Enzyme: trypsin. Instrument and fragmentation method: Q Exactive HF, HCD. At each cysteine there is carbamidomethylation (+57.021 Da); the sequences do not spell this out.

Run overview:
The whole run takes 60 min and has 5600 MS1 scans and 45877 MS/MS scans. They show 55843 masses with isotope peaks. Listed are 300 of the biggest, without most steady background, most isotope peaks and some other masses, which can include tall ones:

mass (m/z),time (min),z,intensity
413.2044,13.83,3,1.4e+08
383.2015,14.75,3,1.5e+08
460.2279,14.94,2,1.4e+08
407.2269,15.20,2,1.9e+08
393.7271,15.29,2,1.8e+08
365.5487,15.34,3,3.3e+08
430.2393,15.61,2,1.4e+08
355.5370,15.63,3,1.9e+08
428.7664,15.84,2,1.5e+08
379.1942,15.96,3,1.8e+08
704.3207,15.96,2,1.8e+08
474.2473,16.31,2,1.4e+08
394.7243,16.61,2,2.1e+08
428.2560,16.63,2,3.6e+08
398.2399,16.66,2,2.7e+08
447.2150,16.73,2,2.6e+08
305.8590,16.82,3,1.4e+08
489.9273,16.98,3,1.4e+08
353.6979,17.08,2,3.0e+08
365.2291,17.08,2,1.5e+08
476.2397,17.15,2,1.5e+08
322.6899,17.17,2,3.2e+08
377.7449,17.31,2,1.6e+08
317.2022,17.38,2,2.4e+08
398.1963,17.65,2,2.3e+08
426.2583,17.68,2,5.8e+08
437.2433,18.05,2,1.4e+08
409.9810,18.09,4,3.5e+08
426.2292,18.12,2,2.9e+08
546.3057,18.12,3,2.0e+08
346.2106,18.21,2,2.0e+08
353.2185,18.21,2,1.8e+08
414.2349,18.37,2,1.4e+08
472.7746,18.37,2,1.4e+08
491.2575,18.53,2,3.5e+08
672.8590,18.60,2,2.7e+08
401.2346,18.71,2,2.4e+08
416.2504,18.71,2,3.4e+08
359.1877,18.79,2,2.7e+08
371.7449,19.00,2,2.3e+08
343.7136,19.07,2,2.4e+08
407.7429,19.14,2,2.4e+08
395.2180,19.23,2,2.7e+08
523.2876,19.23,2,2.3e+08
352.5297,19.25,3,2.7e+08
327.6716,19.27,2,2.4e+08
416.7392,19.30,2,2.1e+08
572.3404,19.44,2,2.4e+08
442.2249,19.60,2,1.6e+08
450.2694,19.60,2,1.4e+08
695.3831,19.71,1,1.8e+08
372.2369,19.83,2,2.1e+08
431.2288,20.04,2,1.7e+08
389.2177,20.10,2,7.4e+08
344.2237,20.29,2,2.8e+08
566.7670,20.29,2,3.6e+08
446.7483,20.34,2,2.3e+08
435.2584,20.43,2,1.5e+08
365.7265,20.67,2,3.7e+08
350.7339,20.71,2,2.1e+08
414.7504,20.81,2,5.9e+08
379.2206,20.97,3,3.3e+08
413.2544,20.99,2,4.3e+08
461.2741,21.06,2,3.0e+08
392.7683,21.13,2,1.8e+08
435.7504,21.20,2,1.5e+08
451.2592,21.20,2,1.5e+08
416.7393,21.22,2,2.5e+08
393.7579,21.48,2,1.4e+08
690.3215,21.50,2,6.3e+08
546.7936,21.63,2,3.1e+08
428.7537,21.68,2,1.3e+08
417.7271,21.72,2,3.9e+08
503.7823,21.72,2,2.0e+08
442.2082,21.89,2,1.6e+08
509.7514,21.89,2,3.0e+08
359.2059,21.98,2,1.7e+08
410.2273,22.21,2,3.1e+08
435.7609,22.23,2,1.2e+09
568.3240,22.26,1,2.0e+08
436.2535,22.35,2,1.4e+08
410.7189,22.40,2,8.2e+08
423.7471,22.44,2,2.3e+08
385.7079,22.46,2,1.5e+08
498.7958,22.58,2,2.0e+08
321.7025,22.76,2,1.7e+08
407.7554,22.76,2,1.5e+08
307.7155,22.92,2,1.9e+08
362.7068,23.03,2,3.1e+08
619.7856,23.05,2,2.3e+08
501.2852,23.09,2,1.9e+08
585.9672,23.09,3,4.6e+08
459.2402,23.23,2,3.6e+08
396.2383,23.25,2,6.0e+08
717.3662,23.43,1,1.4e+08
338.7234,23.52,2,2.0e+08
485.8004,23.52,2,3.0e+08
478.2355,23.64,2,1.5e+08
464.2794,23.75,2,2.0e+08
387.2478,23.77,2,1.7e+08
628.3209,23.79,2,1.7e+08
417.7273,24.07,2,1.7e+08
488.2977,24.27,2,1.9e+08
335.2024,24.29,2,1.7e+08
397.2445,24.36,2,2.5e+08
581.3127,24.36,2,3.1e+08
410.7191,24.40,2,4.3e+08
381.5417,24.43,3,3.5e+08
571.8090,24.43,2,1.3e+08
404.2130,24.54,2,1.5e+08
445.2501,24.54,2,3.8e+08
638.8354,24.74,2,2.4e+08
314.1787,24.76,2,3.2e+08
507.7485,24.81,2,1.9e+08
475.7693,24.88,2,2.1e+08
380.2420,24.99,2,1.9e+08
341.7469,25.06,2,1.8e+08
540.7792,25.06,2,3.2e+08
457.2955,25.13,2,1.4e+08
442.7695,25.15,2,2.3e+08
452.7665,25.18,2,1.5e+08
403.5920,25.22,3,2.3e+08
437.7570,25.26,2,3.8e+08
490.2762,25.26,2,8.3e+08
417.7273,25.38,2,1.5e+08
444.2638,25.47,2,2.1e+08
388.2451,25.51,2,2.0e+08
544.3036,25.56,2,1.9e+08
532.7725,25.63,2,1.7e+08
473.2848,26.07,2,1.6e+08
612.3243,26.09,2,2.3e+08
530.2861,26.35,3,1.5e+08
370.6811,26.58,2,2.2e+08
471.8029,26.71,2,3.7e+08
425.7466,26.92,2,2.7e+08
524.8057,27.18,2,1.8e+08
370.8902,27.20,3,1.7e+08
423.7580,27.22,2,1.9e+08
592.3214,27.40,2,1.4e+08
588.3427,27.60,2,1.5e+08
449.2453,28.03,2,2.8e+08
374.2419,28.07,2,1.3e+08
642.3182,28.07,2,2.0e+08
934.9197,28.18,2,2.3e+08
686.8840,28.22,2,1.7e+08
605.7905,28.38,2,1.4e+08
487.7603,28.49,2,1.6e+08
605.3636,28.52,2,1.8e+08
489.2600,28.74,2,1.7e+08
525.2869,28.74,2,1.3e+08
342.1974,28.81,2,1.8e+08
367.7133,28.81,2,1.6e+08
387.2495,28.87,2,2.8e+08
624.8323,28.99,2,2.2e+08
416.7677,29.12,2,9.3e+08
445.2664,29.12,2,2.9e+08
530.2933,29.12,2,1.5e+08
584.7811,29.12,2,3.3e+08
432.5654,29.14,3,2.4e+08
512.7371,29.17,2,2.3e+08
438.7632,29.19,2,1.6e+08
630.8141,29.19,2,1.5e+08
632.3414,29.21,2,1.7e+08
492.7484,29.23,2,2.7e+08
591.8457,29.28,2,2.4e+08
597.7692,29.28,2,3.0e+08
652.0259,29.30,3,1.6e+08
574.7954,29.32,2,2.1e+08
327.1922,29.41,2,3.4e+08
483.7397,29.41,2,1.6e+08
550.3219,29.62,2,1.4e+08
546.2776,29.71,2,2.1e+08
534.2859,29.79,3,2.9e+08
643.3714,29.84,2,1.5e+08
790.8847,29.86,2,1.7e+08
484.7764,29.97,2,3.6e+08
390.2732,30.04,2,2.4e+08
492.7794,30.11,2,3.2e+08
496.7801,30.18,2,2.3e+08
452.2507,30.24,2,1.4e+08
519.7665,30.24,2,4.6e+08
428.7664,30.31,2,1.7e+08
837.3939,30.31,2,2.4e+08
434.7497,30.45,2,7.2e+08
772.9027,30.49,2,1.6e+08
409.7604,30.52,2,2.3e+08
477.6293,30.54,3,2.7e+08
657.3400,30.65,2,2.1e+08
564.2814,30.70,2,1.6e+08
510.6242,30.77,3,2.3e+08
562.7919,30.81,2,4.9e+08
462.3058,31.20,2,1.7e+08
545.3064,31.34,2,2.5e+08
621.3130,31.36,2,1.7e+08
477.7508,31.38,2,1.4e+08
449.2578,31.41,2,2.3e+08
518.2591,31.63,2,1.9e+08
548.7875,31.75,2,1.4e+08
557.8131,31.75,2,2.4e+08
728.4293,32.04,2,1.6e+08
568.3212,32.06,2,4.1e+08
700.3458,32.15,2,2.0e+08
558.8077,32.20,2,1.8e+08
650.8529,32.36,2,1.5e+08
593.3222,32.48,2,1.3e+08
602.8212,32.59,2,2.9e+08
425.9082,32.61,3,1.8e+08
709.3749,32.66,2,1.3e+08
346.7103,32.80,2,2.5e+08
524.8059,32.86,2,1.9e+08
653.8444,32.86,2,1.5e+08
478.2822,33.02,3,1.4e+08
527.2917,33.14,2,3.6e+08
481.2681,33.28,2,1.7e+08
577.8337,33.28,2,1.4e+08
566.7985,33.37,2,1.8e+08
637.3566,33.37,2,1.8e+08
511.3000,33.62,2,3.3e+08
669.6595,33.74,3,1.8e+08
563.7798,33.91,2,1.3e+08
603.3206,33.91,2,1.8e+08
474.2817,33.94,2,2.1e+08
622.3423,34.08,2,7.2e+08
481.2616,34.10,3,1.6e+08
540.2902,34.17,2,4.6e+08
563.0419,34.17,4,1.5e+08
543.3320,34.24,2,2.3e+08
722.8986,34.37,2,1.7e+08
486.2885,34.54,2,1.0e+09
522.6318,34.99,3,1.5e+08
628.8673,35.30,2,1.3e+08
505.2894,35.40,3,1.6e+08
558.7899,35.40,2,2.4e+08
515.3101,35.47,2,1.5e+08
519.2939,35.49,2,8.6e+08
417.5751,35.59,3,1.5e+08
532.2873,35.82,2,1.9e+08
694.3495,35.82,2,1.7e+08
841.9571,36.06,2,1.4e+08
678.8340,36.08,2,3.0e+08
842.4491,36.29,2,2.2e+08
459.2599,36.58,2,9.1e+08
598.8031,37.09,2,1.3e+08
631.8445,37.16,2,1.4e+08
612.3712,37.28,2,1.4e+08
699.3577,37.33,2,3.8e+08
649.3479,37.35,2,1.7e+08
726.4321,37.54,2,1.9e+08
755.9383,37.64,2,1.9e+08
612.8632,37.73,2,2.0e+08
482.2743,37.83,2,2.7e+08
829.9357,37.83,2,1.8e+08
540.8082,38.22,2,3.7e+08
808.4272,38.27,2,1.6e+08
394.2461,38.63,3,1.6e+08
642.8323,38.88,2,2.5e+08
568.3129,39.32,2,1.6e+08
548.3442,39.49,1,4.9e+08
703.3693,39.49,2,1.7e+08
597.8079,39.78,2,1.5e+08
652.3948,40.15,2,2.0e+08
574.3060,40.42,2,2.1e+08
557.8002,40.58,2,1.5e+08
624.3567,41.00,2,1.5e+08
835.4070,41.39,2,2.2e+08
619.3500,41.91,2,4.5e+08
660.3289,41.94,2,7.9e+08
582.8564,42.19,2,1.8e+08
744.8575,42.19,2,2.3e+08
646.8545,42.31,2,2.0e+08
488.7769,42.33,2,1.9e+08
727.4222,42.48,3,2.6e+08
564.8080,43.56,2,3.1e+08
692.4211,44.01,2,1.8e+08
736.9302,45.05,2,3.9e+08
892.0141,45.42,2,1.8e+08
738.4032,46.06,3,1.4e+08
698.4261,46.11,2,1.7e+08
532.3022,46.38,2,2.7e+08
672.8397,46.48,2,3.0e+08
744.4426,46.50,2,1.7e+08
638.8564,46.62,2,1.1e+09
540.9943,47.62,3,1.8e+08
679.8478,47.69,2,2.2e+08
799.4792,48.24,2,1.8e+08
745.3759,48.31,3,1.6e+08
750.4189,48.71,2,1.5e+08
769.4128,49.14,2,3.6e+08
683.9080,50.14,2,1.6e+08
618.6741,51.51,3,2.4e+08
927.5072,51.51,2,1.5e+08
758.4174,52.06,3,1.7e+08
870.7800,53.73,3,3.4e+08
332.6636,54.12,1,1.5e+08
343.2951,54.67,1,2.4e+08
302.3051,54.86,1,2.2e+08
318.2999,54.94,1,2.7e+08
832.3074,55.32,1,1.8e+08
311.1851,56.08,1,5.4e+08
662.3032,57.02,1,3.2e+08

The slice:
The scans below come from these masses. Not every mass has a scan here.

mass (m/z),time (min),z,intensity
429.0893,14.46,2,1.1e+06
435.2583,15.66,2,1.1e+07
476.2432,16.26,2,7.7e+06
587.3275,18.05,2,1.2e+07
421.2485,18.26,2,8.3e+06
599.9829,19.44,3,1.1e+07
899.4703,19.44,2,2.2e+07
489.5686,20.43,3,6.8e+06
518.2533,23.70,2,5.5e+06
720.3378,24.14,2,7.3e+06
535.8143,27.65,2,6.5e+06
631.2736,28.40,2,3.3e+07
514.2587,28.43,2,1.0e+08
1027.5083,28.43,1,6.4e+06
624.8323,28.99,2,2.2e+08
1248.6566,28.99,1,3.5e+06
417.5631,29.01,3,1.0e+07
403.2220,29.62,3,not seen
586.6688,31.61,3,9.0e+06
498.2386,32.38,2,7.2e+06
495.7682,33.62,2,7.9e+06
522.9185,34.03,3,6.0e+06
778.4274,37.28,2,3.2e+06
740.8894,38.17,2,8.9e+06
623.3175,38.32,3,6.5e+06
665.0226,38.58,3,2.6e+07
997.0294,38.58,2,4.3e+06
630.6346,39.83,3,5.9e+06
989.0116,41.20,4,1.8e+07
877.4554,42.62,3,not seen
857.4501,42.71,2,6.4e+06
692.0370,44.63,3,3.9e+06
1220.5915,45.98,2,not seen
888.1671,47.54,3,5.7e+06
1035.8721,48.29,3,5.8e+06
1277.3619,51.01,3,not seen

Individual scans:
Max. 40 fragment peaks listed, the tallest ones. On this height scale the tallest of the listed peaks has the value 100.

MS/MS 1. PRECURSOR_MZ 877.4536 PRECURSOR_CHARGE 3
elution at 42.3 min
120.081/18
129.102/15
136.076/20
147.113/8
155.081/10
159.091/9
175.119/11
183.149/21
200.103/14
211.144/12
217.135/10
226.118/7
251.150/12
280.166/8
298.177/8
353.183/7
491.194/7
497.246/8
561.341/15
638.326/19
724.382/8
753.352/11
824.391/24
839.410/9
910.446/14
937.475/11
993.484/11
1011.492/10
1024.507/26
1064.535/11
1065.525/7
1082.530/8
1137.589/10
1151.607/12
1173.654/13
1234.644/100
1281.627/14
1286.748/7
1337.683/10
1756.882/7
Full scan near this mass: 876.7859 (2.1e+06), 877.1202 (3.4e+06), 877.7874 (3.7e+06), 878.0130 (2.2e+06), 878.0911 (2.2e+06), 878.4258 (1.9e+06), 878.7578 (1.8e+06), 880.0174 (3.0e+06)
Peak labels: 175.12 is y1 +R, 638.33 is y5, 753.35 is y6 +D, 824.39 is y7 +A, 937.48 is y8 +I, 1024.51 is y9 +S, 1137.59 is y10 +L, 1234.64 is y11 +P, 251.15 is b2 +LH, 724.38 is b6, 839.41 is b7 +D, 910.45 is b8 +A, 1011.49 is b9 +T, 1082.53 is b10 +A, 1281.63 is b12 +QA, 993.48 is b9-18, 497.25 is b9-18^2+, 183.15 is LP-28 internal, 200.10 is AQ internal, 211.14 is LP internal, 280.17 is PLS-18 internal, 298.18 is PLS internal, 120.08 is F immonium
Peptide candidates:
1) LHQTLMDATAQALPLSIADQFSTR selected as M+2 - high, 99%

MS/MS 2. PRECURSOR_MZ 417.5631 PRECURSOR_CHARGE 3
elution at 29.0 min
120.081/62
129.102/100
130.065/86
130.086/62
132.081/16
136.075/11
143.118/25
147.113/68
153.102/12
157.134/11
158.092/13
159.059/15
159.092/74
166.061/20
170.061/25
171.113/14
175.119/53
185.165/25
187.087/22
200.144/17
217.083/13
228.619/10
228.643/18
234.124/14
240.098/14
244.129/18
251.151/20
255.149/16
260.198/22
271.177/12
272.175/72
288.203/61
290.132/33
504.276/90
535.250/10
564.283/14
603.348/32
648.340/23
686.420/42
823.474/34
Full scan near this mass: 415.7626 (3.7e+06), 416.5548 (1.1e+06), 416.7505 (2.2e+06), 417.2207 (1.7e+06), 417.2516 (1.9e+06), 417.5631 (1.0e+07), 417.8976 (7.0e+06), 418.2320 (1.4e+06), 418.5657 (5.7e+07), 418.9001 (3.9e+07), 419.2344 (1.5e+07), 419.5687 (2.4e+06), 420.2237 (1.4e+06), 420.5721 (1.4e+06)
Peak labels: 175.12 is y1 +R, 288.20 is y2 +I, 504.28 is y4 +SE, 603.35 is y5 +V, 244.13 is b2 +KD, 535.25 is b5 +GFS, 648.34 is b6 +L, 158.09 is y1-17, 271.18 is y2-17, 120.08 is F immonium
Peptide candidates:
1) KDGFSLVSEIR - high, 99%

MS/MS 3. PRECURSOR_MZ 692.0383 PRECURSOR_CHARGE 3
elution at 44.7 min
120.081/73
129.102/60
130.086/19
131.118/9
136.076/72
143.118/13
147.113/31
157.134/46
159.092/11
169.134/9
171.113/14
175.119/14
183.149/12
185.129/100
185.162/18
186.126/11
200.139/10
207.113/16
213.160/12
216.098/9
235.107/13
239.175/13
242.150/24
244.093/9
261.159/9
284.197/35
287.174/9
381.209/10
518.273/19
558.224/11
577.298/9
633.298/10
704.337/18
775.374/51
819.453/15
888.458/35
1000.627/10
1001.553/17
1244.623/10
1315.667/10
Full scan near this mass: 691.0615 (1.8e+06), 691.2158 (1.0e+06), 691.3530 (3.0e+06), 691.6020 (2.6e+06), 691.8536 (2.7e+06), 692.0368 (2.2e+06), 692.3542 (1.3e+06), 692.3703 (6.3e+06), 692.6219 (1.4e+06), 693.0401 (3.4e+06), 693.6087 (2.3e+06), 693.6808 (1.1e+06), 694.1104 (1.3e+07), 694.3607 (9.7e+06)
Peak labels: 147.11 is y1 +K, 381.21 is y3 +YA, 518.27 is y4 +H, 633.30 is y5 +D, 704.34 is y6 +A, 775.37 is y7 +A, 888.46 is y8 +I, 1244.62 is y11 +DQL, 1315.67 is y12 +A, 185.13 is b2 +IA, 284.20 is b3 +V, 129.10 is y1-18, 130.09 is y1-17, 200.14 is y2-18, 157.13 is a2, 143.12 is AV-28 internal, 171.11 is AV internal, 207.11 is SF-28 internal, 213.16 is VL internal, 216.10 is QS internal, 235.11 is SF internal, 242.15 is LQ internal, 244.09 is DQ internal, 120.08 is F immonium, 136.08 is Y immonium
Peptide candidates:
1) IAVLQSFADQLIAADHYAK - high, 99%

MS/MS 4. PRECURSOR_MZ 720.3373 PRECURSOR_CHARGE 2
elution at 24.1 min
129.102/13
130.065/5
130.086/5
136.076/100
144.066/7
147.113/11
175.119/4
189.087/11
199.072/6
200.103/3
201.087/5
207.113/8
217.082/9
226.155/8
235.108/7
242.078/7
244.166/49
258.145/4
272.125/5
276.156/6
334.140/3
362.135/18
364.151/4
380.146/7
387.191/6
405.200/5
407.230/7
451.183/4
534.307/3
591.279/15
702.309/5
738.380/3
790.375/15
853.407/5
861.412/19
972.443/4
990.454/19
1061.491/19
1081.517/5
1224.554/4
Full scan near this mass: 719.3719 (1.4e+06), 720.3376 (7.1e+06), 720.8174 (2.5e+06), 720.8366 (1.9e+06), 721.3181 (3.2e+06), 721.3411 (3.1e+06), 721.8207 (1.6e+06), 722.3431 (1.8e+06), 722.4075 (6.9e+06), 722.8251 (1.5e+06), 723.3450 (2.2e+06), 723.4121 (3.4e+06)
Peak labels: 147.11 is y1 +K, 738.38 is y7, 853.41 is y8 +D, 1081.52 is y10 +DI, 129.10 is y1-18, 130.09 is y1-17, 242.08 is b3-18, 272.13 is GVD internal, 136.08 is Y immonium
Peptide candidates:
1) DSGVDIDAGNYSVK - fairly high, 90%

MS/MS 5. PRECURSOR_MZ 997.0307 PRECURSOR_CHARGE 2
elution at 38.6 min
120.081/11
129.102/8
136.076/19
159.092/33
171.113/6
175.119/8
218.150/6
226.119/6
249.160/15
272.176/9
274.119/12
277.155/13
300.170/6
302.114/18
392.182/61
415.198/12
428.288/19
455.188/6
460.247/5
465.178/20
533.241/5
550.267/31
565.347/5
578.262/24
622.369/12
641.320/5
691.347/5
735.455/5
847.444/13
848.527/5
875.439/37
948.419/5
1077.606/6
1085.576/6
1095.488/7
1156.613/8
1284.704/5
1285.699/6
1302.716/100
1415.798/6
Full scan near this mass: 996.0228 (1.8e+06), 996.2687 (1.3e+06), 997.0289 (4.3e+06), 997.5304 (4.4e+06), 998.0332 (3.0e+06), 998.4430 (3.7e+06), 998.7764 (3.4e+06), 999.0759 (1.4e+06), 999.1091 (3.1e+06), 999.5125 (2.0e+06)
Peak labels: 218.15 is y2 +AK, 428.29 is y4 +PL, 565.35 is y5 +H, 622.37 is y6 +G, 735.46 is y7 +L, 1077.61 is y10 +NDL, 1302.72 is y12 +PQ, 1415.80 is y13 +I, 277.16 is b2 +IY, 392.18 is b3 +D, 578.26 is b4 +W, 691.35 is b5 +I, 129.10 is y1-18, 1284.70 is y12-18, 1285.70 is y12-17, 249.16 is a2, 550.27 is a4, 171.11 is LG internal, 226.12 is PQ internal, 272.18 is WI-28 internal, 274.12 is DW-28 internal, 300.17 is WI internal, 302.11 is DW internal, 415.20 is DWI internal, 455.19 is PQND internal, 465.18 is YDW internal, 136.08 is Y immonium, 159.09 is W immonium
Peptide candidates:
1) IYDWIPQNDLLGHPLAK - high, 99%

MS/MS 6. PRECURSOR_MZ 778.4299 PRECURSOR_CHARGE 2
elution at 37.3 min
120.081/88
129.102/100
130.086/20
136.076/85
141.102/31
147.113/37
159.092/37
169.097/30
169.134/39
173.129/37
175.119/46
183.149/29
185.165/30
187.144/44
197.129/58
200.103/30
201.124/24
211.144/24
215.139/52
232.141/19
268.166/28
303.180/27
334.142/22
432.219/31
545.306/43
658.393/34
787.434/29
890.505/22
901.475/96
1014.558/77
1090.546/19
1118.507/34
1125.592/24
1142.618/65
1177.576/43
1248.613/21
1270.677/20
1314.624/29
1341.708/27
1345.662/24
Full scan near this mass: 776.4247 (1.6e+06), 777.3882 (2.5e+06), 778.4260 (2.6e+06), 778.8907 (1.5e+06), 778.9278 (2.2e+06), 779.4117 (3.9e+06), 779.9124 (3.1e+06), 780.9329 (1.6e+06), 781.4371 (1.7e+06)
Peak labels: 175.12 is y1 +R, 232.14 is y2 +G, 303.18 is y3 +A, 432.22 is y4 +E, 545.31 is y5 +L, 658.39 is y6 +I, 787.43 is y7 +E, 901.48 is y8 +N, 1014.56 is y9 +L, 1142.62 is y10 +Q, 1270.68 is y11 +Q, 1341.71 is y12 +A, 215.14 is b2 +IT, 1125.59 is y10-17, 197.13 is b2-18, 268.17 is b3-18, 187.14 is a2, 200.10 is AQ internal
Peptide candidates:
1) ITAQQLNEILEAGR - fairly high, 90%

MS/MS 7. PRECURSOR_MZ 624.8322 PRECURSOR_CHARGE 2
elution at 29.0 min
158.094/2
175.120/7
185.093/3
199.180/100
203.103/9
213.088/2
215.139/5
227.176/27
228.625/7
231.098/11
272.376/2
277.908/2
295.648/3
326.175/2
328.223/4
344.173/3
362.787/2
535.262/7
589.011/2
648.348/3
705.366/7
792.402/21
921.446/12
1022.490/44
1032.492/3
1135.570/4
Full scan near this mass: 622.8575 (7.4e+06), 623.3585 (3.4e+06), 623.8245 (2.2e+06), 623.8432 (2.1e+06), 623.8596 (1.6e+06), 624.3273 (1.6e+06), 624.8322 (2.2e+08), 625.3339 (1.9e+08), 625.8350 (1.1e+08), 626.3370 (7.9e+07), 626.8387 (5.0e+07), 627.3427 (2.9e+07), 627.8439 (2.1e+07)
Peak labels: 175.12 is y1 +R, 535.26 is y4 +SSW, 648.35 is y5 +L, 705.37 is y6 +G, 792.40 is y7 +S, 921.45 is y8 +E, 1022.49 is y9 +T, 1135.57 is y10 +I, 227.18 is b2 +II, 328.22 is b3 +T, 158.09 is y1-17, 344.17 is y2-17, 199.18 is a2, 203.10 is TE-28 internal, 213.09 is TE-18 internal, 215.14 is IT internal, 231.10 is TE internal
Peptide candidates:
1) IITESGLSSWR - high, 99%

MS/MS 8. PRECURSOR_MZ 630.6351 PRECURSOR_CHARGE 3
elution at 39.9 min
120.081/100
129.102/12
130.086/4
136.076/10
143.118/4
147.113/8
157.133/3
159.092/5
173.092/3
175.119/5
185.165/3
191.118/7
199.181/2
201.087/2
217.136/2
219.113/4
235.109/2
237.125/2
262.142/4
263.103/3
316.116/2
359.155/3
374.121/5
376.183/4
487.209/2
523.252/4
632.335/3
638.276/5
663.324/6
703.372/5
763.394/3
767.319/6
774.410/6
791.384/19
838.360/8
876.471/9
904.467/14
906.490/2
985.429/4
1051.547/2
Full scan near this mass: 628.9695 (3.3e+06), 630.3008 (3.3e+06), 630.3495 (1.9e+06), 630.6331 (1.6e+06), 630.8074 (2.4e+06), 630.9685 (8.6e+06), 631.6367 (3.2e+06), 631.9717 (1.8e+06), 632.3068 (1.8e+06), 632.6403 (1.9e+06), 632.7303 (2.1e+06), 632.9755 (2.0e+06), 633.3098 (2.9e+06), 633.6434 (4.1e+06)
Peak labels: 147.11 is y1 +K, 262.14 is y2 +D, 376.18 is y3 +N, 523.25 is y4 +F, 638.28 is y5 +D, 767.32 is y6 +E, 838.36 is y7 +A, 985.43 is y8 +F, 663.32 is b5, 791.38 is b7 +AG, 904.47 is b8 +L, 1051.55 is b9 +F, 129.10 is y1-18, 130.09 is y1-17, 359.16 is y3-17, 763.39 is a7, 876.47 is a8, 173.09 is AE-28 internal, 191.12 is FA-28 internal, 201.09 is AE internal, 219.11 is FA internal, 235.11 is FD-28 internal, 263.10 is FD internal, 316.12 is AED internal, 120.08 is F immonium
Peptide candidates:
1) RPFFDAGLFAEDFNDK selected as M+1 - high, 99%

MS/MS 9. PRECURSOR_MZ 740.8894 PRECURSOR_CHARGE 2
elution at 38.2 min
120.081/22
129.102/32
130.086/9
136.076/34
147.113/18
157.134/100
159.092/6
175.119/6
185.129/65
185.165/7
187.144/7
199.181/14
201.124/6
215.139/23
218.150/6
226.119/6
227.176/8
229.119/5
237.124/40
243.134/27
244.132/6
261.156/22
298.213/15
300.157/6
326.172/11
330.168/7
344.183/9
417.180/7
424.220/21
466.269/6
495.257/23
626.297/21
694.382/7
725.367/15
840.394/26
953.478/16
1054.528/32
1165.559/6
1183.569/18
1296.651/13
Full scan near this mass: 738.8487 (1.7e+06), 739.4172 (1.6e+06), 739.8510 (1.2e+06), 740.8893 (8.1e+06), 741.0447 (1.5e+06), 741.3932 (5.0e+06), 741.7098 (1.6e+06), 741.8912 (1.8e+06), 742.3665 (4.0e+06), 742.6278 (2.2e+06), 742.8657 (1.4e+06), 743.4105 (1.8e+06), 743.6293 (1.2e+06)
Peak labels: 147.11 is y1 +K, 261.16 is y2 +N, 424.22 is y3 +Y, 495.26 is y4 +A, 626.30 is y5 +M, 725.37 is y6 +V, 840.39 is y7 +D, 953.48 is y8 +L, 1054.53 is y9 +T, 1183.57 is y10 +E, 1296.65 is y11 +L, 185.13 is b2 +AI, 298.21 is b3 +L, 129.10 is y1-18, 130.09 is y1-17, 244.13 is y2-17, 1165.56 is y10-18, 157.13 is a2, 187.14 is TL-28 internal, 199.18 is IL-28 internal, 201.12 is LD-28 internal, 215.14 is TL internal, 227.18 is IL internal, 229.12 is LD internal, 243.13 is LE internal, 326.17 is LET-18 internal, 330.17 is TLD internal, 344.18 is LET internal, 417.18 is DVMA internal, 136.08 is Y immonium
Peptide candidates:
1) AILETLDVMAYNK - high, 99%

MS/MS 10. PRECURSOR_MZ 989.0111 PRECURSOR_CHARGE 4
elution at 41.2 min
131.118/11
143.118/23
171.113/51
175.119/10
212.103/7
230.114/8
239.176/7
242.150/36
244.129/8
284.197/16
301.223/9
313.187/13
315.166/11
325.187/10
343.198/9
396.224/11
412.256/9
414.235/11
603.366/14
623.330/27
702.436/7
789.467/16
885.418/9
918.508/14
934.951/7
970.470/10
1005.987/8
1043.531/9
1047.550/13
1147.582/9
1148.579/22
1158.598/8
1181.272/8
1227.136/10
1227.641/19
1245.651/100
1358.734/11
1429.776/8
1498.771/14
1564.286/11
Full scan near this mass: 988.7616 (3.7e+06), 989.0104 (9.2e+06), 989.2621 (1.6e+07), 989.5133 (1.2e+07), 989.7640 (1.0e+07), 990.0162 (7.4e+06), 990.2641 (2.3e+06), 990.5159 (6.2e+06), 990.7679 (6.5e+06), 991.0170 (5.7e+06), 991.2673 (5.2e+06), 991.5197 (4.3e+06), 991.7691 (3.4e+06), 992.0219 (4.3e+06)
Peak labels: 175.12 is y1 +R, 603.37 is y5, 702.44 is y6 +V, 789.47 is y7 +S, 918.51 is y8 +E, 1047.55 is y9 +E, 1245.65 is y11 +PT, 623.33 is y11^2+, 1358.73 is y12 +L, 1429.78 is y13 +A, 1158.60 is y21^2+, 1227.14 is y22^2+ +H, 1498.77 is y28^2+, 1564.29 is y29^2+ +M, 171.11 is b2 +VA, 284.20 is b3 +L, 412.26 is b4 +Q, 1227.64 is y11-18, 143.12 is a2, 212.10 is QT-18 internal, 230.11 is QT internal, 242.15 is LQ internal, 244.13 is TAA internal, 313.19 is ALQ internal, 315.17 is TAAA internal, 325.19 is LQT-18 internal, 343.20 is LQT internal, 414.24 is ALQT internal
Peptide candidates:
1) VALQTAAAVMGGTQSLHTNSRDEALALPTEESVMIALR selected as M+1 - fairly high, 90%

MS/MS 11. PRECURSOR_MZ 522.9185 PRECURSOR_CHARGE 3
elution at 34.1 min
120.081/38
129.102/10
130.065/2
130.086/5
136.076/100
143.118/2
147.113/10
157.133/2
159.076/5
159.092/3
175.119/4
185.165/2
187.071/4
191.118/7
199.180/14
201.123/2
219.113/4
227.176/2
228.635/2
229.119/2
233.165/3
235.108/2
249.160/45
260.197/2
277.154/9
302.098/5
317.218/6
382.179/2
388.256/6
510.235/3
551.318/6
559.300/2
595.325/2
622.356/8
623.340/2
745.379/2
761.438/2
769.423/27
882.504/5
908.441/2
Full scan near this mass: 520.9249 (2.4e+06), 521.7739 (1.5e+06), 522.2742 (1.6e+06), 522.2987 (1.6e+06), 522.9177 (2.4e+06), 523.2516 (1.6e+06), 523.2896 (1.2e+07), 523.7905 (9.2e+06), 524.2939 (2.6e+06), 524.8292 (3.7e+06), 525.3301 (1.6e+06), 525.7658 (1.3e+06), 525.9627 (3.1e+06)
Peak labels: 147.11 is y1 +K, 559.30 is y4 +HFQ, 745.38 is y5 +W, 908.44 is y6 +Y, 227.18 is b2 +LI, 129.10 is y1-18, 130.09 is y1-17, 199.18 is a2, 159.08 is DA-28 internal, 187.07 is DA internal, 201.12 is ID-28 internal, 229.12 is ID internal, 302.10 is DAD internal, 120.08 is F immonium, 136.08 is Y immonium, 159.09 is W immonium
Peptide candidates:
1) LIDADMYWHFQK - fairly high, 90%
Apparently also in the isolation window: YLFAYAGIK/2 at m/z 523.29, with 260.20 is y2, 277.15 is b2, 317.22 is y3, 388.26 is y4, 551.32 is y5, 622.36 is y6, 769.42 is y7, 882.50 is y8

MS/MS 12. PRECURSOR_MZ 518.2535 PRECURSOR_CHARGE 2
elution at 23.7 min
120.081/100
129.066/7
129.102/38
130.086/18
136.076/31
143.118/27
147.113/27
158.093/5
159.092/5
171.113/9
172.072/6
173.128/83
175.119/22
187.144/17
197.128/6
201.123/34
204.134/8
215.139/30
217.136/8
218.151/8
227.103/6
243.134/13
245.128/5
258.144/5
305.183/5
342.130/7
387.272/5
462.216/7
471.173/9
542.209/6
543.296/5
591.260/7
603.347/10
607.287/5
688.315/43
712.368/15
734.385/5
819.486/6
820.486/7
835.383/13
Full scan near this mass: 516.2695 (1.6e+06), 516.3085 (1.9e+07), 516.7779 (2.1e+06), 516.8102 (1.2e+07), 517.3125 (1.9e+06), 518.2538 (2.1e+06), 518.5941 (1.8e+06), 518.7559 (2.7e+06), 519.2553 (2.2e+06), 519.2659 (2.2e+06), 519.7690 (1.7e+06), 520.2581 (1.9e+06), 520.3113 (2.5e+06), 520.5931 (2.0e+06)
Peak labels: 147.11 is y1 +K, 218.15 is y2 +A, 462.22 is y4 +DE, 591.26 is y5 +E, 688.32 is y6 +P, 835.38 is y7 +F, 201.12 is b2 +SL, 129.10 is y1-18, 130.09 is y1-17, 173.13 is a2, 217.14 is FP-28 internal, 227.10 is PE internal, 245.13 is FP internal, 342.13 is PED internal, 471.17 is PEDE internal, 542.21 is PEDEA internal, 120.08 is F immonium
Peptide candidates:
1) SLFPEDEAK - high, 99%

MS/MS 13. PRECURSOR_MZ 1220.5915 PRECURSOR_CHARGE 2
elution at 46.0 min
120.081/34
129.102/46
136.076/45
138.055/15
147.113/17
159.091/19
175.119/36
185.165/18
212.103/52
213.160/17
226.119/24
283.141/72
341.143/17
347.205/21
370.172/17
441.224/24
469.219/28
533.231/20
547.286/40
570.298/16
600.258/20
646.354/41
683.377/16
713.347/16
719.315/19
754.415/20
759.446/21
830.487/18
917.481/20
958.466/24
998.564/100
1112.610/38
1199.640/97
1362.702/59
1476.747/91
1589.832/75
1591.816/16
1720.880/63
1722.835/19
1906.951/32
Peak labels: 175.12 is y1 +R, 347.21 is y3 +AT, 547.29 is y5 +AE, 646.35 is y6 +V, 759.45 is y7 +I, 998.56 is y10 +PAA, 1112.61 is y11 +N, 1199.64 is y12 +S, 1362.70 is y13 +Y, 1476.75 is y14 +N, 1589.83 is y15 +L, 1720.88 is y16 +M, 1906.95 is y17 +W, 533.23 is b5, 719.32 is b6 +W, 185.17 is IV-28 internal, 212.10 is PN internal, 213.16 is IV internal, 283.14 is PNA internal, 370.17 is SPNA internal, 469.22 is PNAW internal, 600.26 is PNAWM internal, 713.35 is PNAWML internal, 136.08 is Y immonium, 159.09 is W immonium
Peptide candidates:
1) YSPNAWMLNYSNPAAIVAEATR selected as M+1 - high, 99%

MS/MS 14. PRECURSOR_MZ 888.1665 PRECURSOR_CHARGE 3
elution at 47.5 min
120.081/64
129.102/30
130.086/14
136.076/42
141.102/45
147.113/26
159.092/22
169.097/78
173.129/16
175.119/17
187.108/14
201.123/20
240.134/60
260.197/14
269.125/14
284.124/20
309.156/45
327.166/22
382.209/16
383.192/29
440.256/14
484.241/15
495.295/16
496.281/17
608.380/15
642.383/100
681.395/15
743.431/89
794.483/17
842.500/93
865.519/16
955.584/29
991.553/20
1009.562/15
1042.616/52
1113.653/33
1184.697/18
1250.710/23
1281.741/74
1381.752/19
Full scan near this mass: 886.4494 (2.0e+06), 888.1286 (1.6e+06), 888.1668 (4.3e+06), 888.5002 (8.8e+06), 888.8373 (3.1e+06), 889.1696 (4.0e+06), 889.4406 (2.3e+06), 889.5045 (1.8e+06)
Peak labels: 147.11 is y1 +K, 260.20 is y2 +I, 642.38 is y6, 743.43 is y7 +T, 842.50 is y8 +V, 955.58 is y9 +L, 1042.62 is y10 +S, 1113.65 is y11 +A, 1184.70 is y12 +A, 1281.74 is y13 +P, 991.55 is y21^2+, 187.11 is b2 +VS, 681.40 is b7, 794.48 is b8 +L, 865.52 is b9 +A, 1009.56 is b11 +GS, 1250.71 is b14 +IAG, 1381.75 is b15 +M, 129.10 is y1-18, 130.09 is y1-17, 169.10 is b2-18, 173.13 is SI-28 internal, 201.12 is SI internal, 240.13 is PAA internal, 269.13 is PGN internal, 284.12 is PAD internal, 327.17 is PAAS internal, 382.21 is PGNL internal, 383.19 is PADV internal, 495.30 is PGNLL internal, 496.28 is PADVI internal, 608.38 is PGNLLL internal
Peptide candidates:
1) VSPGNLLLAGSIAGMPAASLVTPADVIK - high, 99%

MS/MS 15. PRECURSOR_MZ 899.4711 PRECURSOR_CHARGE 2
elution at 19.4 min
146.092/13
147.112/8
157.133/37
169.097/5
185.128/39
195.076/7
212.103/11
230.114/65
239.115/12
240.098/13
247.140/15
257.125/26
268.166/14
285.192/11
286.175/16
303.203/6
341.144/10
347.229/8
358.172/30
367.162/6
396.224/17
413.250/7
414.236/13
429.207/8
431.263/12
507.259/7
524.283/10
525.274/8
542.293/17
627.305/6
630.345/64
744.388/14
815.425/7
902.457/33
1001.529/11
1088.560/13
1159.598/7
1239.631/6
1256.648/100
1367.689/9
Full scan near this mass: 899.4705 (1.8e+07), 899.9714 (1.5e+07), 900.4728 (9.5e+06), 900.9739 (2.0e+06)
Peak labels: 147.11 is y1 +K, 347.23 is y3 +TV, 630.35 is y6 +PGE, 744.39 is y7 +N, 815.43 is y8 +A, 902.46 is y9 +S, 1001.53 is y10 +V, 1088.56 is y11 +S, 1159.60 is y12 +A, 1256.65 is y13 +P, 185.13 is b2 +AL, 286.18 is b3 +T, 414.24 is b4 +Q, 542.29 is b5 +Q, 1239.63 is y13-17, 1367.69 is y14-17, 268.17 is b3-18, 396.22 is b4-18, 524.28 is b5-18, 157.13 is a2, 169.10 is PA internal, 212.10 is NP internal, 230.11 is TQ internal, 257.13 is QQ internal, 358.17 is TQQ internal
Peptide candidates:
1) ALTQQPASVSANPGETVK - high, 99%

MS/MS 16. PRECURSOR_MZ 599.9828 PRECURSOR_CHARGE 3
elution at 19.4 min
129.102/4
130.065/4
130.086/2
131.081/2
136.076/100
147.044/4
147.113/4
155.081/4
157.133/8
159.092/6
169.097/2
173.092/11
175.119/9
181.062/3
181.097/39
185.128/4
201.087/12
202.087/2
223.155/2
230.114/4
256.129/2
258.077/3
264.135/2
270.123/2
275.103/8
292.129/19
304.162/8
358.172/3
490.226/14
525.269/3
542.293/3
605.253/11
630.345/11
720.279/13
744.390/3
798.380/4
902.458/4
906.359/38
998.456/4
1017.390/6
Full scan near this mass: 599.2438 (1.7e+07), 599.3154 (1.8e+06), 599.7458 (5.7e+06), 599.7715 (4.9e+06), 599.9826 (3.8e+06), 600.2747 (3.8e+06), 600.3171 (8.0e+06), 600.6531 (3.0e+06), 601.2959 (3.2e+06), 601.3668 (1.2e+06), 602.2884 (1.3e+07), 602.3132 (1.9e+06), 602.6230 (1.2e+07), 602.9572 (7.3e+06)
The same neutral mass as scan 15, at another charge and at about the same time. Shared peaks include that scan's b2, b5, y1, y6, y7 and y9.
Peak labels: 147.11 is y1 +K, 630.35 is y6, 744.39 is y7 +N, 902.46 is y9 +SA, 185.13 is b2 +AL, 542.29 is b5 +TQQ, 129.10 is y1-18, 130.09 is y1-17, 525.27 is b5-17, 157.13 is a2
Peptide candidates:
1) ALTQQPASVSANPGETVK - fairly high, 90%

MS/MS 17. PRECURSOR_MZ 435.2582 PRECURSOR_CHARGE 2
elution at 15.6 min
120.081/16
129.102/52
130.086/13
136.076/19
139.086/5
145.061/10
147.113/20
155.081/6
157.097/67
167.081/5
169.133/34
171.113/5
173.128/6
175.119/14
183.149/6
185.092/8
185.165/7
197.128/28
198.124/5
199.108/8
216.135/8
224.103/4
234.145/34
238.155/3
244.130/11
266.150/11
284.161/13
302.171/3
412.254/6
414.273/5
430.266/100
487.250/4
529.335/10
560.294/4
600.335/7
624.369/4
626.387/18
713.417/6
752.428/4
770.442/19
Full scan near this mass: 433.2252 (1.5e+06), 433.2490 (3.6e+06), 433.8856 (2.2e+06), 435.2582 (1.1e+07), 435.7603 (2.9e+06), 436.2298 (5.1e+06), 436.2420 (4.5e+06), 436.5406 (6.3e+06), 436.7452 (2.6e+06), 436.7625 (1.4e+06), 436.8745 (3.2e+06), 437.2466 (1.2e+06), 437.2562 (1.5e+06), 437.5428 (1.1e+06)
Peak labels: no ion series assigned
Peptide candidates: no confident match

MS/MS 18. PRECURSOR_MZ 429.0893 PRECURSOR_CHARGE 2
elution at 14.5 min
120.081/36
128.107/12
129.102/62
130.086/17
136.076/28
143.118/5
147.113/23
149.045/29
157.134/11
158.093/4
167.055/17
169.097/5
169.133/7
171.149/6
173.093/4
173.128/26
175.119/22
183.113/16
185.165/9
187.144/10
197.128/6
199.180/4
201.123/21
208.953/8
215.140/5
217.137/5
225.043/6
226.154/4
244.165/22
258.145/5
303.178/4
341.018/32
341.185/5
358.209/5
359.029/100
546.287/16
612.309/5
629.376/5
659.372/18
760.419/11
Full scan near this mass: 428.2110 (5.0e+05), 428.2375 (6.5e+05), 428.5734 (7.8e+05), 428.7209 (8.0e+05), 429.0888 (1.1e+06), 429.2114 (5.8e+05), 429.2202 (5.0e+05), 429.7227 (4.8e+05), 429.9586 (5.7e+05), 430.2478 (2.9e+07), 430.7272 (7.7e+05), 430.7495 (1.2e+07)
Peak labels: no ion series assigned
Peptide candidates: not identified

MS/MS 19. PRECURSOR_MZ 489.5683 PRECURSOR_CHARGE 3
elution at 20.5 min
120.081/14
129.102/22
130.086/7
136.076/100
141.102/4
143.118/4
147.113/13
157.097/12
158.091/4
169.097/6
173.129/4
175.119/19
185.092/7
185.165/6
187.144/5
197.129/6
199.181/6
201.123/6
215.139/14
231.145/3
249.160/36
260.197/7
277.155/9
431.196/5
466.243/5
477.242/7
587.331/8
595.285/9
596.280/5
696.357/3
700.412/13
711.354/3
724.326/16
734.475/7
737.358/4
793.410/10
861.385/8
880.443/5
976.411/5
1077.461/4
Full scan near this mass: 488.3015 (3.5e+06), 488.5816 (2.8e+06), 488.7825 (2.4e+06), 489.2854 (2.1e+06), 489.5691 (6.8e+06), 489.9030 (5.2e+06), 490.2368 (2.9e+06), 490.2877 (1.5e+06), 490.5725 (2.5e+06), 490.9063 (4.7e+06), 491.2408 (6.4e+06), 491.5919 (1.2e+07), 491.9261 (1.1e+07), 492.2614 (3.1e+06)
Peak labels: 175.12 is y1 +R, 466.24 is y3 +YQ, 595.29 is y4 +E, 724.33 is y5 +E, 861.39 is y6 +H, 431.20 is y6^2+, 976.41 is y7 +D, 1077.46 is y8 +T, 277.16 is b2 +YL, 158.09 is y1-17, 249.16 is a2, 187.14 is LT-28 internal, 197.13 is LT-18 internal, 215.14 is LT internal, 136.08 is Y immonium
Peptide candidates:
1) YLLTDHEEYQR - high, 99%

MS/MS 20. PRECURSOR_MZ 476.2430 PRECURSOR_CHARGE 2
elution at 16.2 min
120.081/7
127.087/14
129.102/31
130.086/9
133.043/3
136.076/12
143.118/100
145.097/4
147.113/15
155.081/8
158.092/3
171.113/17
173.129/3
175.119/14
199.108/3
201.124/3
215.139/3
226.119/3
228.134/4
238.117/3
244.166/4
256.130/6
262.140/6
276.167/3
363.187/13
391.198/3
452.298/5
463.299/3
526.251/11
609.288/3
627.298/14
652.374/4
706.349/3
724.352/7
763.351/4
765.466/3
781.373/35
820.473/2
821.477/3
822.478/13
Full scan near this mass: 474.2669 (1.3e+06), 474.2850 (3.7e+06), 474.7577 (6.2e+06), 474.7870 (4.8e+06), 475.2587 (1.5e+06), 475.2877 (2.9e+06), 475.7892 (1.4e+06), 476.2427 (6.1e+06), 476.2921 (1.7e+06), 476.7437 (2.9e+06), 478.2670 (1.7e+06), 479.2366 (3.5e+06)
Peak labels: 147.11 is y1 +K, 262.14 is y2 +D, 363.19 is y3 +T, 526.25 is y4 +Y, 627.30 is y5 +T, 724.35 is y6 +P, 781.37 is y7 +G, 171.11 is b2 +GI, 228.13 is b3 +G, 129.10 is y1-18, 130.09 is y1-17, 609.29 is y5-18, 143.12 is a2, 127.09 is GP-28 internal, 155.08 is GP internal, 199.11 is PT internal, 238.12 is GPT-18 internal, 256.13 is GPT internal, 136.08 is Y immonium
Peptide candidates:
1) GIGPTYTDK - high, 99%

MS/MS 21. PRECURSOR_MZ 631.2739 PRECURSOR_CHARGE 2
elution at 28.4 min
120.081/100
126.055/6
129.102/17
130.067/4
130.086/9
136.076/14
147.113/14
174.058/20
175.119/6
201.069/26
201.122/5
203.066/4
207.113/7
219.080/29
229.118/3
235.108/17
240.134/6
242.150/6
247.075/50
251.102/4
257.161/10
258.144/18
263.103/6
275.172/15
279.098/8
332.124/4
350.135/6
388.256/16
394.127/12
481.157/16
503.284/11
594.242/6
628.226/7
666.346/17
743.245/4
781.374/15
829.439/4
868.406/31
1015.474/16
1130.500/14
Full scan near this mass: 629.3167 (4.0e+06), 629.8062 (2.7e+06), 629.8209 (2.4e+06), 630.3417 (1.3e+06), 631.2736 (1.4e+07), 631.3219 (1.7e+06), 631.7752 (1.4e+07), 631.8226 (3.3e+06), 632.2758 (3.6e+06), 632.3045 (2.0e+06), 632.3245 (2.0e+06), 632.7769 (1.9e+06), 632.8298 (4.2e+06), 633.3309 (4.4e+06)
Peak labels: 147.11 is y1 +K, 275.17 is y2 +Q, 388.26 is y3 +L, 503.28 is y4 +D, 666.35 is y5 +Y, 781.37 is y6 +D, 868.41 is y7 +S, 1015.47 is y8 +F, 1130.50 is y9 +D, 247.08 is b2 +MD, 129.10 is y1-18, 130.09 is y1-17, 257.16 is y2-18, 258.14 is y2-17, 219.08 is a2, 201.12 is DL-28 internal, 203.07 is SD internal, 207.11 is FS-28 internal, 229.12 is DL internal, 235.11 is FS internal, 242.15 is LQ internal, 251.10 is DY-28 internal, 263.10 is DF internal, 279.10 is DY internal, 332.12 is DFS-18 internal, 350.14 is DFS internal, 394.13 is DYD internal, 481.16 is SDYD internal, 120.08 is F immonium, 136.08 is Y immonium
Peptide candidates:
1) MDFSDYDLQK - high, 99%

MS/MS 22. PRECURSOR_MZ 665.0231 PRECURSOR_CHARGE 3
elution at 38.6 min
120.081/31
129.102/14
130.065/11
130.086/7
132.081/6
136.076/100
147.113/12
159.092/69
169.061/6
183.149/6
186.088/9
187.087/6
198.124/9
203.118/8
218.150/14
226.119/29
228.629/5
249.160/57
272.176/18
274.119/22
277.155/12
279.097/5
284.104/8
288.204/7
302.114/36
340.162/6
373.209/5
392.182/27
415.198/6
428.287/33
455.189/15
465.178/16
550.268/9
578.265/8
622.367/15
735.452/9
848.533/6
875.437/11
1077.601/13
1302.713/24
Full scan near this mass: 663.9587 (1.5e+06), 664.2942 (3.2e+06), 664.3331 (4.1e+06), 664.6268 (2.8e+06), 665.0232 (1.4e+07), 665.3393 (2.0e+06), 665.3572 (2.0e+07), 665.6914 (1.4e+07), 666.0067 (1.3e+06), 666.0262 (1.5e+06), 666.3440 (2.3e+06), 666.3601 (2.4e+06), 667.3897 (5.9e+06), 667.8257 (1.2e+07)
The same neutral mass as scan 5, at another charge and at about the same time. The peaks in common include that scan's b3, b4, y2, y4, y6, y7, y10 and y12.
Peak labels: 147.11 is y1 +K, 218.15 is y2 +A, 428.29 is y4 +PL, 622.37 is y6 +GH, 735.45 is y7 +L, 848.53 is y8 +L, 1077.60 is y10 +ND, 1302.71 is y12 +PQ, 277.16 is b2 +IY, 392.18 is b3 +D, 578.27 is b4 +W, 129.10 is y1-18, 130.09 is y1-17, 249.16 is a2, 550.27 is a4, 198.12 is PQ-28 internal, 226.12 is PQ internal, 274.12 is DW-28 internal, 279.10 is YD internal, 302.11 is DW internal, 340.16 is PQN internal, 415.20 is DWI internal, 455.19 is PQND internal, 465.18 is YDW internal, 136.08 is Y immonium, 159.09 is W immonium
Peptide candidates:
1) IYDWIPQNDLLGHPLAK - high, 99%

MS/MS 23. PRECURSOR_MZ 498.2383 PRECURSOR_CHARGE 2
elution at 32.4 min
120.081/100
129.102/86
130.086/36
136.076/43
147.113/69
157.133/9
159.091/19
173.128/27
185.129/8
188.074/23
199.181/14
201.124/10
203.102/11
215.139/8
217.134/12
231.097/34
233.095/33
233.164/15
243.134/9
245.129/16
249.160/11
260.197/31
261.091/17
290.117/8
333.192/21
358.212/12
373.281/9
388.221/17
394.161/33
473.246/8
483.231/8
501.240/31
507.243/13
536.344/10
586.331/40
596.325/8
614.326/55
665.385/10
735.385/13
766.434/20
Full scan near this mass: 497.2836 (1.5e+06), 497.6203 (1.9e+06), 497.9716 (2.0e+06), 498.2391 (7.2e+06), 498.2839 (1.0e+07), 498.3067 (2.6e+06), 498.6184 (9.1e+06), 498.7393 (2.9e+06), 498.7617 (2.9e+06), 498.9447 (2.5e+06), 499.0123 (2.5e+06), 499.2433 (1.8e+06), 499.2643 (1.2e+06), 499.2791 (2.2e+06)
Peak labels: 147.11 is y1 +K, 333.19 is y2 +W, 735.39 is y6, 261.09 is b2 +ME, 129.10 is y1-18, 130.09 is y1-17, 586.33 is y5-18, 233.10 is a2, 290.12 is MSA internal, 159.09 is W immonium
Peptide candidates:
1) MEMSALWK - very low, 30%
2) MEM(+15.99)AALWK - very low, 15%

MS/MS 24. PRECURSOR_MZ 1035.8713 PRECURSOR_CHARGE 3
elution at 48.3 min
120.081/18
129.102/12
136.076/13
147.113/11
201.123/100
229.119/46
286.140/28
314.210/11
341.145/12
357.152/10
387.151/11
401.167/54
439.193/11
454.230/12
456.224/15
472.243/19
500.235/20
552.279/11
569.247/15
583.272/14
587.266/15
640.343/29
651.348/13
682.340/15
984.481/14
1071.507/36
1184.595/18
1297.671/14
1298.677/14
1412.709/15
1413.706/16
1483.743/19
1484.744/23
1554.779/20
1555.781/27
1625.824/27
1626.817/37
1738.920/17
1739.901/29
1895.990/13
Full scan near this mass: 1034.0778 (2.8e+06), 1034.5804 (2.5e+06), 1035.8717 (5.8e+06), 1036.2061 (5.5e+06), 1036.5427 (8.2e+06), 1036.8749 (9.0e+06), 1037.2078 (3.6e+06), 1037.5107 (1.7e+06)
Peak labels: 147.11 is y1 +K, 640.34 is y5, 984.48 is y8 +TQD, 1071.51 is y9 +S, 1184.60 is y10 +L, 1297.67 is y11 +L, 1412.71 is y12 +D, 1483.74 is y13 +A, 1554.78 is y14 +A, 1625.82 is y15 +A, 229.12 is b2 +DI, 286.14 is b3 +G, 401.17 is b4 +D, 500.24 is b5 +V, 587.27 is b6 +S, 129.10 is y1-18, 682.34 is b7-18, 201.12 is a2, 472.24 is a5, 314.21 is SIL internal, 357.15 is NNAG internal, 1298.68 is y11 isotope, 1413.71 is y12 isotope, 1484.74 is y13 isotope, 1555.78 is y14 isotope, 1626.82 is y15 isotope
Peptide candidates:
1) DIGDVSILVNNAGVIAAADLLSTQDHQVEK - high, 99%

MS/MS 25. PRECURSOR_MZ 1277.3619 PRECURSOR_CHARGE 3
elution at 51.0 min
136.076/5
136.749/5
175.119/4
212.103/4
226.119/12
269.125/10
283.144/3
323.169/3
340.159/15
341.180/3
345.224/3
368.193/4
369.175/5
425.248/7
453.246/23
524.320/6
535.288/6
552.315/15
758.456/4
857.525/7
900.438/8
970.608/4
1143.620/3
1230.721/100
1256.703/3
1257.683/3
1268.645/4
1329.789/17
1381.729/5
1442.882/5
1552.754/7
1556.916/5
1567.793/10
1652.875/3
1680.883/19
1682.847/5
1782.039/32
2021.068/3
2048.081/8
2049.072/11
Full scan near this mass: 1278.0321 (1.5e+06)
Peak labels: no ion series assigned
Peptide candidates: no peptide assigned

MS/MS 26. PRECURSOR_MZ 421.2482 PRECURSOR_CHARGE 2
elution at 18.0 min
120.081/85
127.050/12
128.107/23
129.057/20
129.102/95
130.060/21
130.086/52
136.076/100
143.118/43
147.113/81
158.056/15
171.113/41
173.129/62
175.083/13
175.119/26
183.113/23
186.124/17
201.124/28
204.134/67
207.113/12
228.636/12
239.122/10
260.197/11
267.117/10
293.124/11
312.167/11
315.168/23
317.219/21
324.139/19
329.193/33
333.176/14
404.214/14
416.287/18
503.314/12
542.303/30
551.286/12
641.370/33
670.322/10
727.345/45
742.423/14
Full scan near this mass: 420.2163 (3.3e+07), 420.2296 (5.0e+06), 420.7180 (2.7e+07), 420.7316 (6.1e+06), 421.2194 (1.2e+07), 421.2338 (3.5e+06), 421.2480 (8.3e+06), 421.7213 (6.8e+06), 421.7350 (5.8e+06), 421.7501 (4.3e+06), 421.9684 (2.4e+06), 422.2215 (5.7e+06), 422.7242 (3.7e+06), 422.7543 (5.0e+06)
Peak labels: 175.12 is y1 +R, 329.19 is y3 +PG, 542.30 is y5 +NV, 641.37 is y6 +V, 742.42 is y7 +T, 201.12 is b2 +VT, 312.17 is y3-17, 183.11 is b2-18, 173.13 is a2, 315.17 is TVN internal
Peptide candidates:
1) VTVNVPGR - fairly high, 85%

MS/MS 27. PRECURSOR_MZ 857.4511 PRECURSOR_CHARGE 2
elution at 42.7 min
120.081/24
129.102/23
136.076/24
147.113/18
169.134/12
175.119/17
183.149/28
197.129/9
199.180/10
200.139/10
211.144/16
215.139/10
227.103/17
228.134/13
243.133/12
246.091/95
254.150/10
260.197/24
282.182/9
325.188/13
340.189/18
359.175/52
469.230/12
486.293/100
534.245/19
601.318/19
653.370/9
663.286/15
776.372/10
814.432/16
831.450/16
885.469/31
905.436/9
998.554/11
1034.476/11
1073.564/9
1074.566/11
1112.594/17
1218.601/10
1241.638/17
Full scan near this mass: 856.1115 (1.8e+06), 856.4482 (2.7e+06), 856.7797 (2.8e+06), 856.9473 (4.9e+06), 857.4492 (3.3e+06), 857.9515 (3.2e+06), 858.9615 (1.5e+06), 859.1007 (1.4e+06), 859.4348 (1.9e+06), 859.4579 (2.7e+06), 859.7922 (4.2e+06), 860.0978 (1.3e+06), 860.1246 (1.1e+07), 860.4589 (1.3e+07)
Peak labels: 147.11 is y1 +K, 260.20 is y2 +I, 486.29 is y4 +PE, 601.32 is y5 +D, 814.43 is y7 +NV, 885.47 is y8 +A, 998.55 is y9 +L, 1241.64 is y11 +EN, 246.09 is b2 +MN, 359.18 is b3 +L, 129.10 is y1-18, 200.14 is NL-28 internal, 215.14 is LE-28 internal, 227.10 is PE internal, 228.13 is NL internal, 243.13 is LE internal, 340.19 is PEI internal
Peptide candidates:
1) MNLLENLANVDPEIK selected as M+1 - high, 99%

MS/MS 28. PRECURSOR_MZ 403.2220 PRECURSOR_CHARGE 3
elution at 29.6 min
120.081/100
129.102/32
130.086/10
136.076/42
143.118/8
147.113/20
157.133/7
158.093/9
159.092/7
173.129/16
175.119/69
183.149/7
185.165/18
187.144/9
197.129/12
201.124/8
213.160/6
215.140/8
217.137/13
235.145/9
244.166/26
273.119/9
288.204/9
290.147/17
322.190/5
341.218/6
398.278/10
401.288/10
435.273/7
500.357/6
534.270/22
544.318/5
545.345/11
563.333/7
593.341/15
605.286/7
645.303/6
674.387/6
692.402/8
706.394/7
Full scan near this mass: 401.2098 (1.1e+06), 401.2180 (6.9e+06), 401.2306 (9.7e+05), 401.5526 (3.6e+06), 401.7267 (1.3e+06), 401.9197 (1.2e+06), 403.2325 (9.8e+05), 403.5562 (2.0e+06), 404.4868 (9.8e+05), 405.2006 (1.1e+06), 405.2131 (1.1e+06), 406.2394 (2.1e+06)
Peak labels: 175.12 is y1 +R, 290.15 is y2 +D, 534.27 is y4 +MI, 398.28 is b4, 545.35 is b5 +F, 674.39 is b6 +E, 158.09 is y1-17, 273.12 is y2-17, 645.30 is y5-18, 185.17 is LV-28 internal, 213.16 is LV internal, 120.08 is F immonium
Peptide candidates:
1) KLVGFEMIDR - high, 99%

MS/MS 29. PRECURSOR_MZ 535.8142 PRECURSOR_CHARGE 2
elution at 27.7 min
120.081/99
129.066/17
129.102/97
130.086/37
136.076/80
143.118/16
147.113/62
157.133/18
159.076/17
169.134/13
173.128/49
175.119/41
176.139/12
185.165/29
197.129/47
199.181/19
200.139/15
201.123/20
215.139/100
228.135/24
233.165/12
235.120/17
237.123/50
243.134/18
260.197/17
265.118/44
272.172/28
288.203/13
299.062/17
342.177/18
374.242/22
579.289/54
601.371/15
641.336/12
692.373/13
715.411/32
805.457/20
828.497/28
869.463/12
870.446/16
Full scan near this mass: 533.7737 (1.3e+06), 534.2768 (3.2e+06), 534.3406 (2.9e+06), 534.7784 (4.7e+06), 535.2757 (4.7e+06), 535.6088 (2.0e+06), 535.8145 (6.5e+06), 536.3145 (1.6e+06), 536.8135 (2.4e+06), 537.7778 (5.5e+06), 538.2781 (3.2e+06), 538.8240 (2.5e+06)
Peak labels: 147.11 is y1 +K, 260.20 is y2 +L, 374.24 is y3 +N, 601.37 is y5 +NI, 715.41 is y6 +N, 828.50 is y7 +L, 243.13 is b2 +EI, 129.10 is y1-18, 130.09 is y1-17, 215.14 is a2, 342.18 is LNN internal
Peptide candidates:
1) EILNNINLK - fairly high, 95%

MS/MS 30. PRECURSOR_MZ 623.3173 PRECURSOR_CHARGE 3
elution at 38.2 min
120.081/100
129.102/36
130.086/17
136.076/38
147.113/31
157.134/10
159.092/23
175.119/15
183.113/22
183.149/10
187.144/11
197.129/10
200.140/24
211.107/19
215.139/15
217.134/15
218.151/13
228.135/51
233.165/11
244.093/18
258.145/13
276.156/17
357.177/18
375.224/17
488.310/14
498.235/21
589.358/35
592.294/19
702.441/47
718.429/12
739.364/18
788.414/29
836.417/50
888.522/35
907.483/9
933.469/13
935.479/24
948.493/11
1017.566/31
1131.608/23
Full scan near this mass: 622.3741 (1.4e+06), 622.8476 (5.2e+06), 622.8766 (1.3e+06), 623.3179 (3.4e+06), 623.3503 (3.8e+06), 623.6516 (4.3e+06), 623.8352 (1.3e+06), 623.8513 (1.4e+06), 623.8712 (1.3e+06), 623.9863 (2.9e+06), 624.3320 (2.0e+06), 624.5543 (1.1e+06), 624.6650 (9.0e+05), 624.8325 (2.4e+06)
Peak labels: 147.11 is y1 +K, 218.15 is y2 +A, 592.29 is y6, 739.36 is y7 +F, 836.42 is y8 +P, 933.47 is y9 +P, 788.41 is b6, 935.48 is b7 +F, 129.10 is y1-18, 130.09 is y1-17, 200.14 is y2-18, 233.17 is a2, 907.48 is a7, 120.08 is F immonium, 136.08 is Y immonium
Peptide candidates:
1) FLLHYNFPPFSTGEAK - fairly high, 90%
Apparently also in the isolation window: INEWLTLVEK/2 at m/z 622.85, with 228.14 is b2, 276.16 is y2, 357.18 is b3, 375.22 is y3, 488.31 is y4, 589.36 is y5, 702.44 is y6, 888.52 is y7, 1017.57 is y8, 1131.61 is y9

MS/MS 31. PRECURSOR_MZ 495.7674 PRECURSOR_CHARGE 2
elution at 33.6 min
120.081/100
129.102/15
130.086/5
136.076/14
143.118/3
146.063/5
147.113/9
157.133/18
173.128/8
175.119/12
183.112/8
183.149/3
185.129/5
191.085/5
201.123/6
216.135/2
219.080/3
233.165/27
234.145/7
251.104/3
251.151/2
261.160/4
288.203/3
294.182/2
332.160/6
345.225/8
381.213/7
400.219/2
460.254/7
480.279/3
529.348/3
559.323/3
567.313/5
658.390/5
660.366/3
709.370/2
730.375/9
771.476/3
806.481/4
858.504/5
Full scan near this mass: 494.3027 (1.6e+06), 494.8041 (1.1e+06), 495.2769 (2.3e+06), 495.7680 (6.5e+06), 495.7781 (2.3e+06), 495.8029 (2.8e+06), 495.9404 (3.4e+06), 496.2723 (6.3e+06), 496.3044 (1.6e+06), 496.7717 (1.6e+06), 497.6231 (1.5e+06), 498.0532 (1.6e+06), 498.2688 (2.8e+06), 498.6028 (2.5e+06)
Peak labels: 147.11 is y1 +K, 234.15 is y2 +S, 381.21 is y3 +F, 480.28 is y4 +V, 567.31 is y5 +S, 730.38 is y6 +Y, 261.16 is b2 +FL, 129.10 is y1-18, 130.09 is y1-17, 216.14 is y2-18, 233.17 is a2, 251.10 is YS internal, 120.08 is F immonium, 136.08 is Y immonium
Peptide candidates:
1) FLYSVFSK - high, 99%

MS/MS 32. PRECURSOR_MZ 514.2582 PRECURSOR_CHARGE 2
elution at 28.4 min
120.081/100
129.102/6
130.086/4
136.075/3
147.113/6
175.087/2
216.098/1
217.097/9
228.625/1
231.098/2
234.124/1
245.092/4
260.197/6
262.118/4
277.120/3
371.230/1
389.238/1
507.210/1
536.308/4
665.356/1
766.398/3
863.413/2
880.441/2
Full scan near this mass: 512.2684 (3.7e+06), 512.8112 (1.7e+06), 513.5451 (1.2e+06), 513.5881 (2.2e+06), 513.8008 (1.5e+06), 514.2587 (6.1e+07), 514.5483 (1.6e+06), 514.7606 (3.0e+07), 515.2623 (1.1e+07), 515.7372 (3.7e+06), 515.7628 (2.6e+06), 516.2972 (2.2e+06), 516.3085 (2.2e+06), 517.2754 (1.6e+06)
Peak labels: 147.11 is y1 +K, 260.20 is y2 +L, 389.24 is y3 +E, 536.31 is y4 +F, 665.36 is y5 +E, 766.40 is y6 +T, 880.44 is y7 +N, 262.12 is b2 +FN, 129.10 is y1-18, 130.09 is y1-17, 371.23 is y3-18, 863.41 is y7-17, 245.09 is b2-17, 234.12 is a2, 216.10 is NT internal, 231.10 is TE internal, 277.12 is EF internal, 507.21 is TEFE internal, 120.08 is F immonium
Peptide candidates:
1) FNTEFELK - high, 99%

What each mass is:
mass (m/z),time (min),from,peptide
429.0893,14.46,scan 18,unlabelled
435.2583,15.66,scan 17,unlabelled
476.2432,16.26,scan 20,GIGPTYTDK
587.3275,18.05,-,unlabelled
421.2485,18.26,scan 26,VTVNVPGR
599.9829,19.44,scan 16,ALTQQPASVSANPGETVK
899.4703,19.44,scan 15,ALTQQPASVSANPGETVK
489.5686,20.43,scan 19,YLLTDHEEYQR
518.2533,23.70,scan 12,SLFPEDEAK
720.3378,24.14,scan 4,DSGVDIDAGNYSVK
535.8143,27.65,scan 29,EILNNINLK
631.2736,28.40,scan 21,MDFSDYDLQK
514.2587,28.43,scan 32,FNTEFELK
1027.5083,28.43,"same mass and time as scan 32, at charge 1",FNTEFELK
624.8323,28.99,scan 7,IITESGLSSWR
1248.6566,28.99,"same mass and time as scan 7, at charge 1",IITESGLSSWR
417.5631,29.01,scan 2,KDGFSLVSEIR
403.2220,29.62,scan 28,KLVGFEMIDR
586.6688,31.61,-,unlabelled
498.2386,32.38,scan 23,MEMSALWK (only a guess)
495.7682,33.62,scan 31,FLYSVFSK
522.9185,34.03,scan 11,LIDADMYWHFQK
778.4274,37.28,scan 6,ITAQQLNEILEAGR
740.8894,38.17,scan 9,AILETLDVMAYNK
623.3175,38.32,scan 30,FLLHYNFPPFSTGEAK
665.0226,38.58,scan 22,IYDWIPQNDLLGHPLAK
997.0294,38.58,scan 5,IYDWIPQNDLLGHPLAK
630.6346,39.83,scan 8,RPFFDAGLFAEDFNDK selected as M+1
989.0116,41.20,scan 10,VALQTAAAVMGGTQSLHTNSRDEALALPTEESVMIALR selected as M+1
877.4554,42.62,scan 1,LHQTLMDATAQALPLSIADQFSTR selected as M+2
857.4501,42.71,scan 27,MNLLENLANVDPEIK selected as M+1
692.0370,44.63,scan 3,IAVLQSFADQLIAADHYAK
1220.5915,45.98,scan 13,YSPNAWMLNYSNPAAIVAEATR selected as M+1
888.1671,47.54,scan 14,VSPGNLLLAGSIAGMPAASLVTPADVIK
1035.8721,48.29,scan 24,DIGDVSILVNNAGVIAAADLLSTQDHQVEK
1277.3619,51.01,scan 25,unlabelled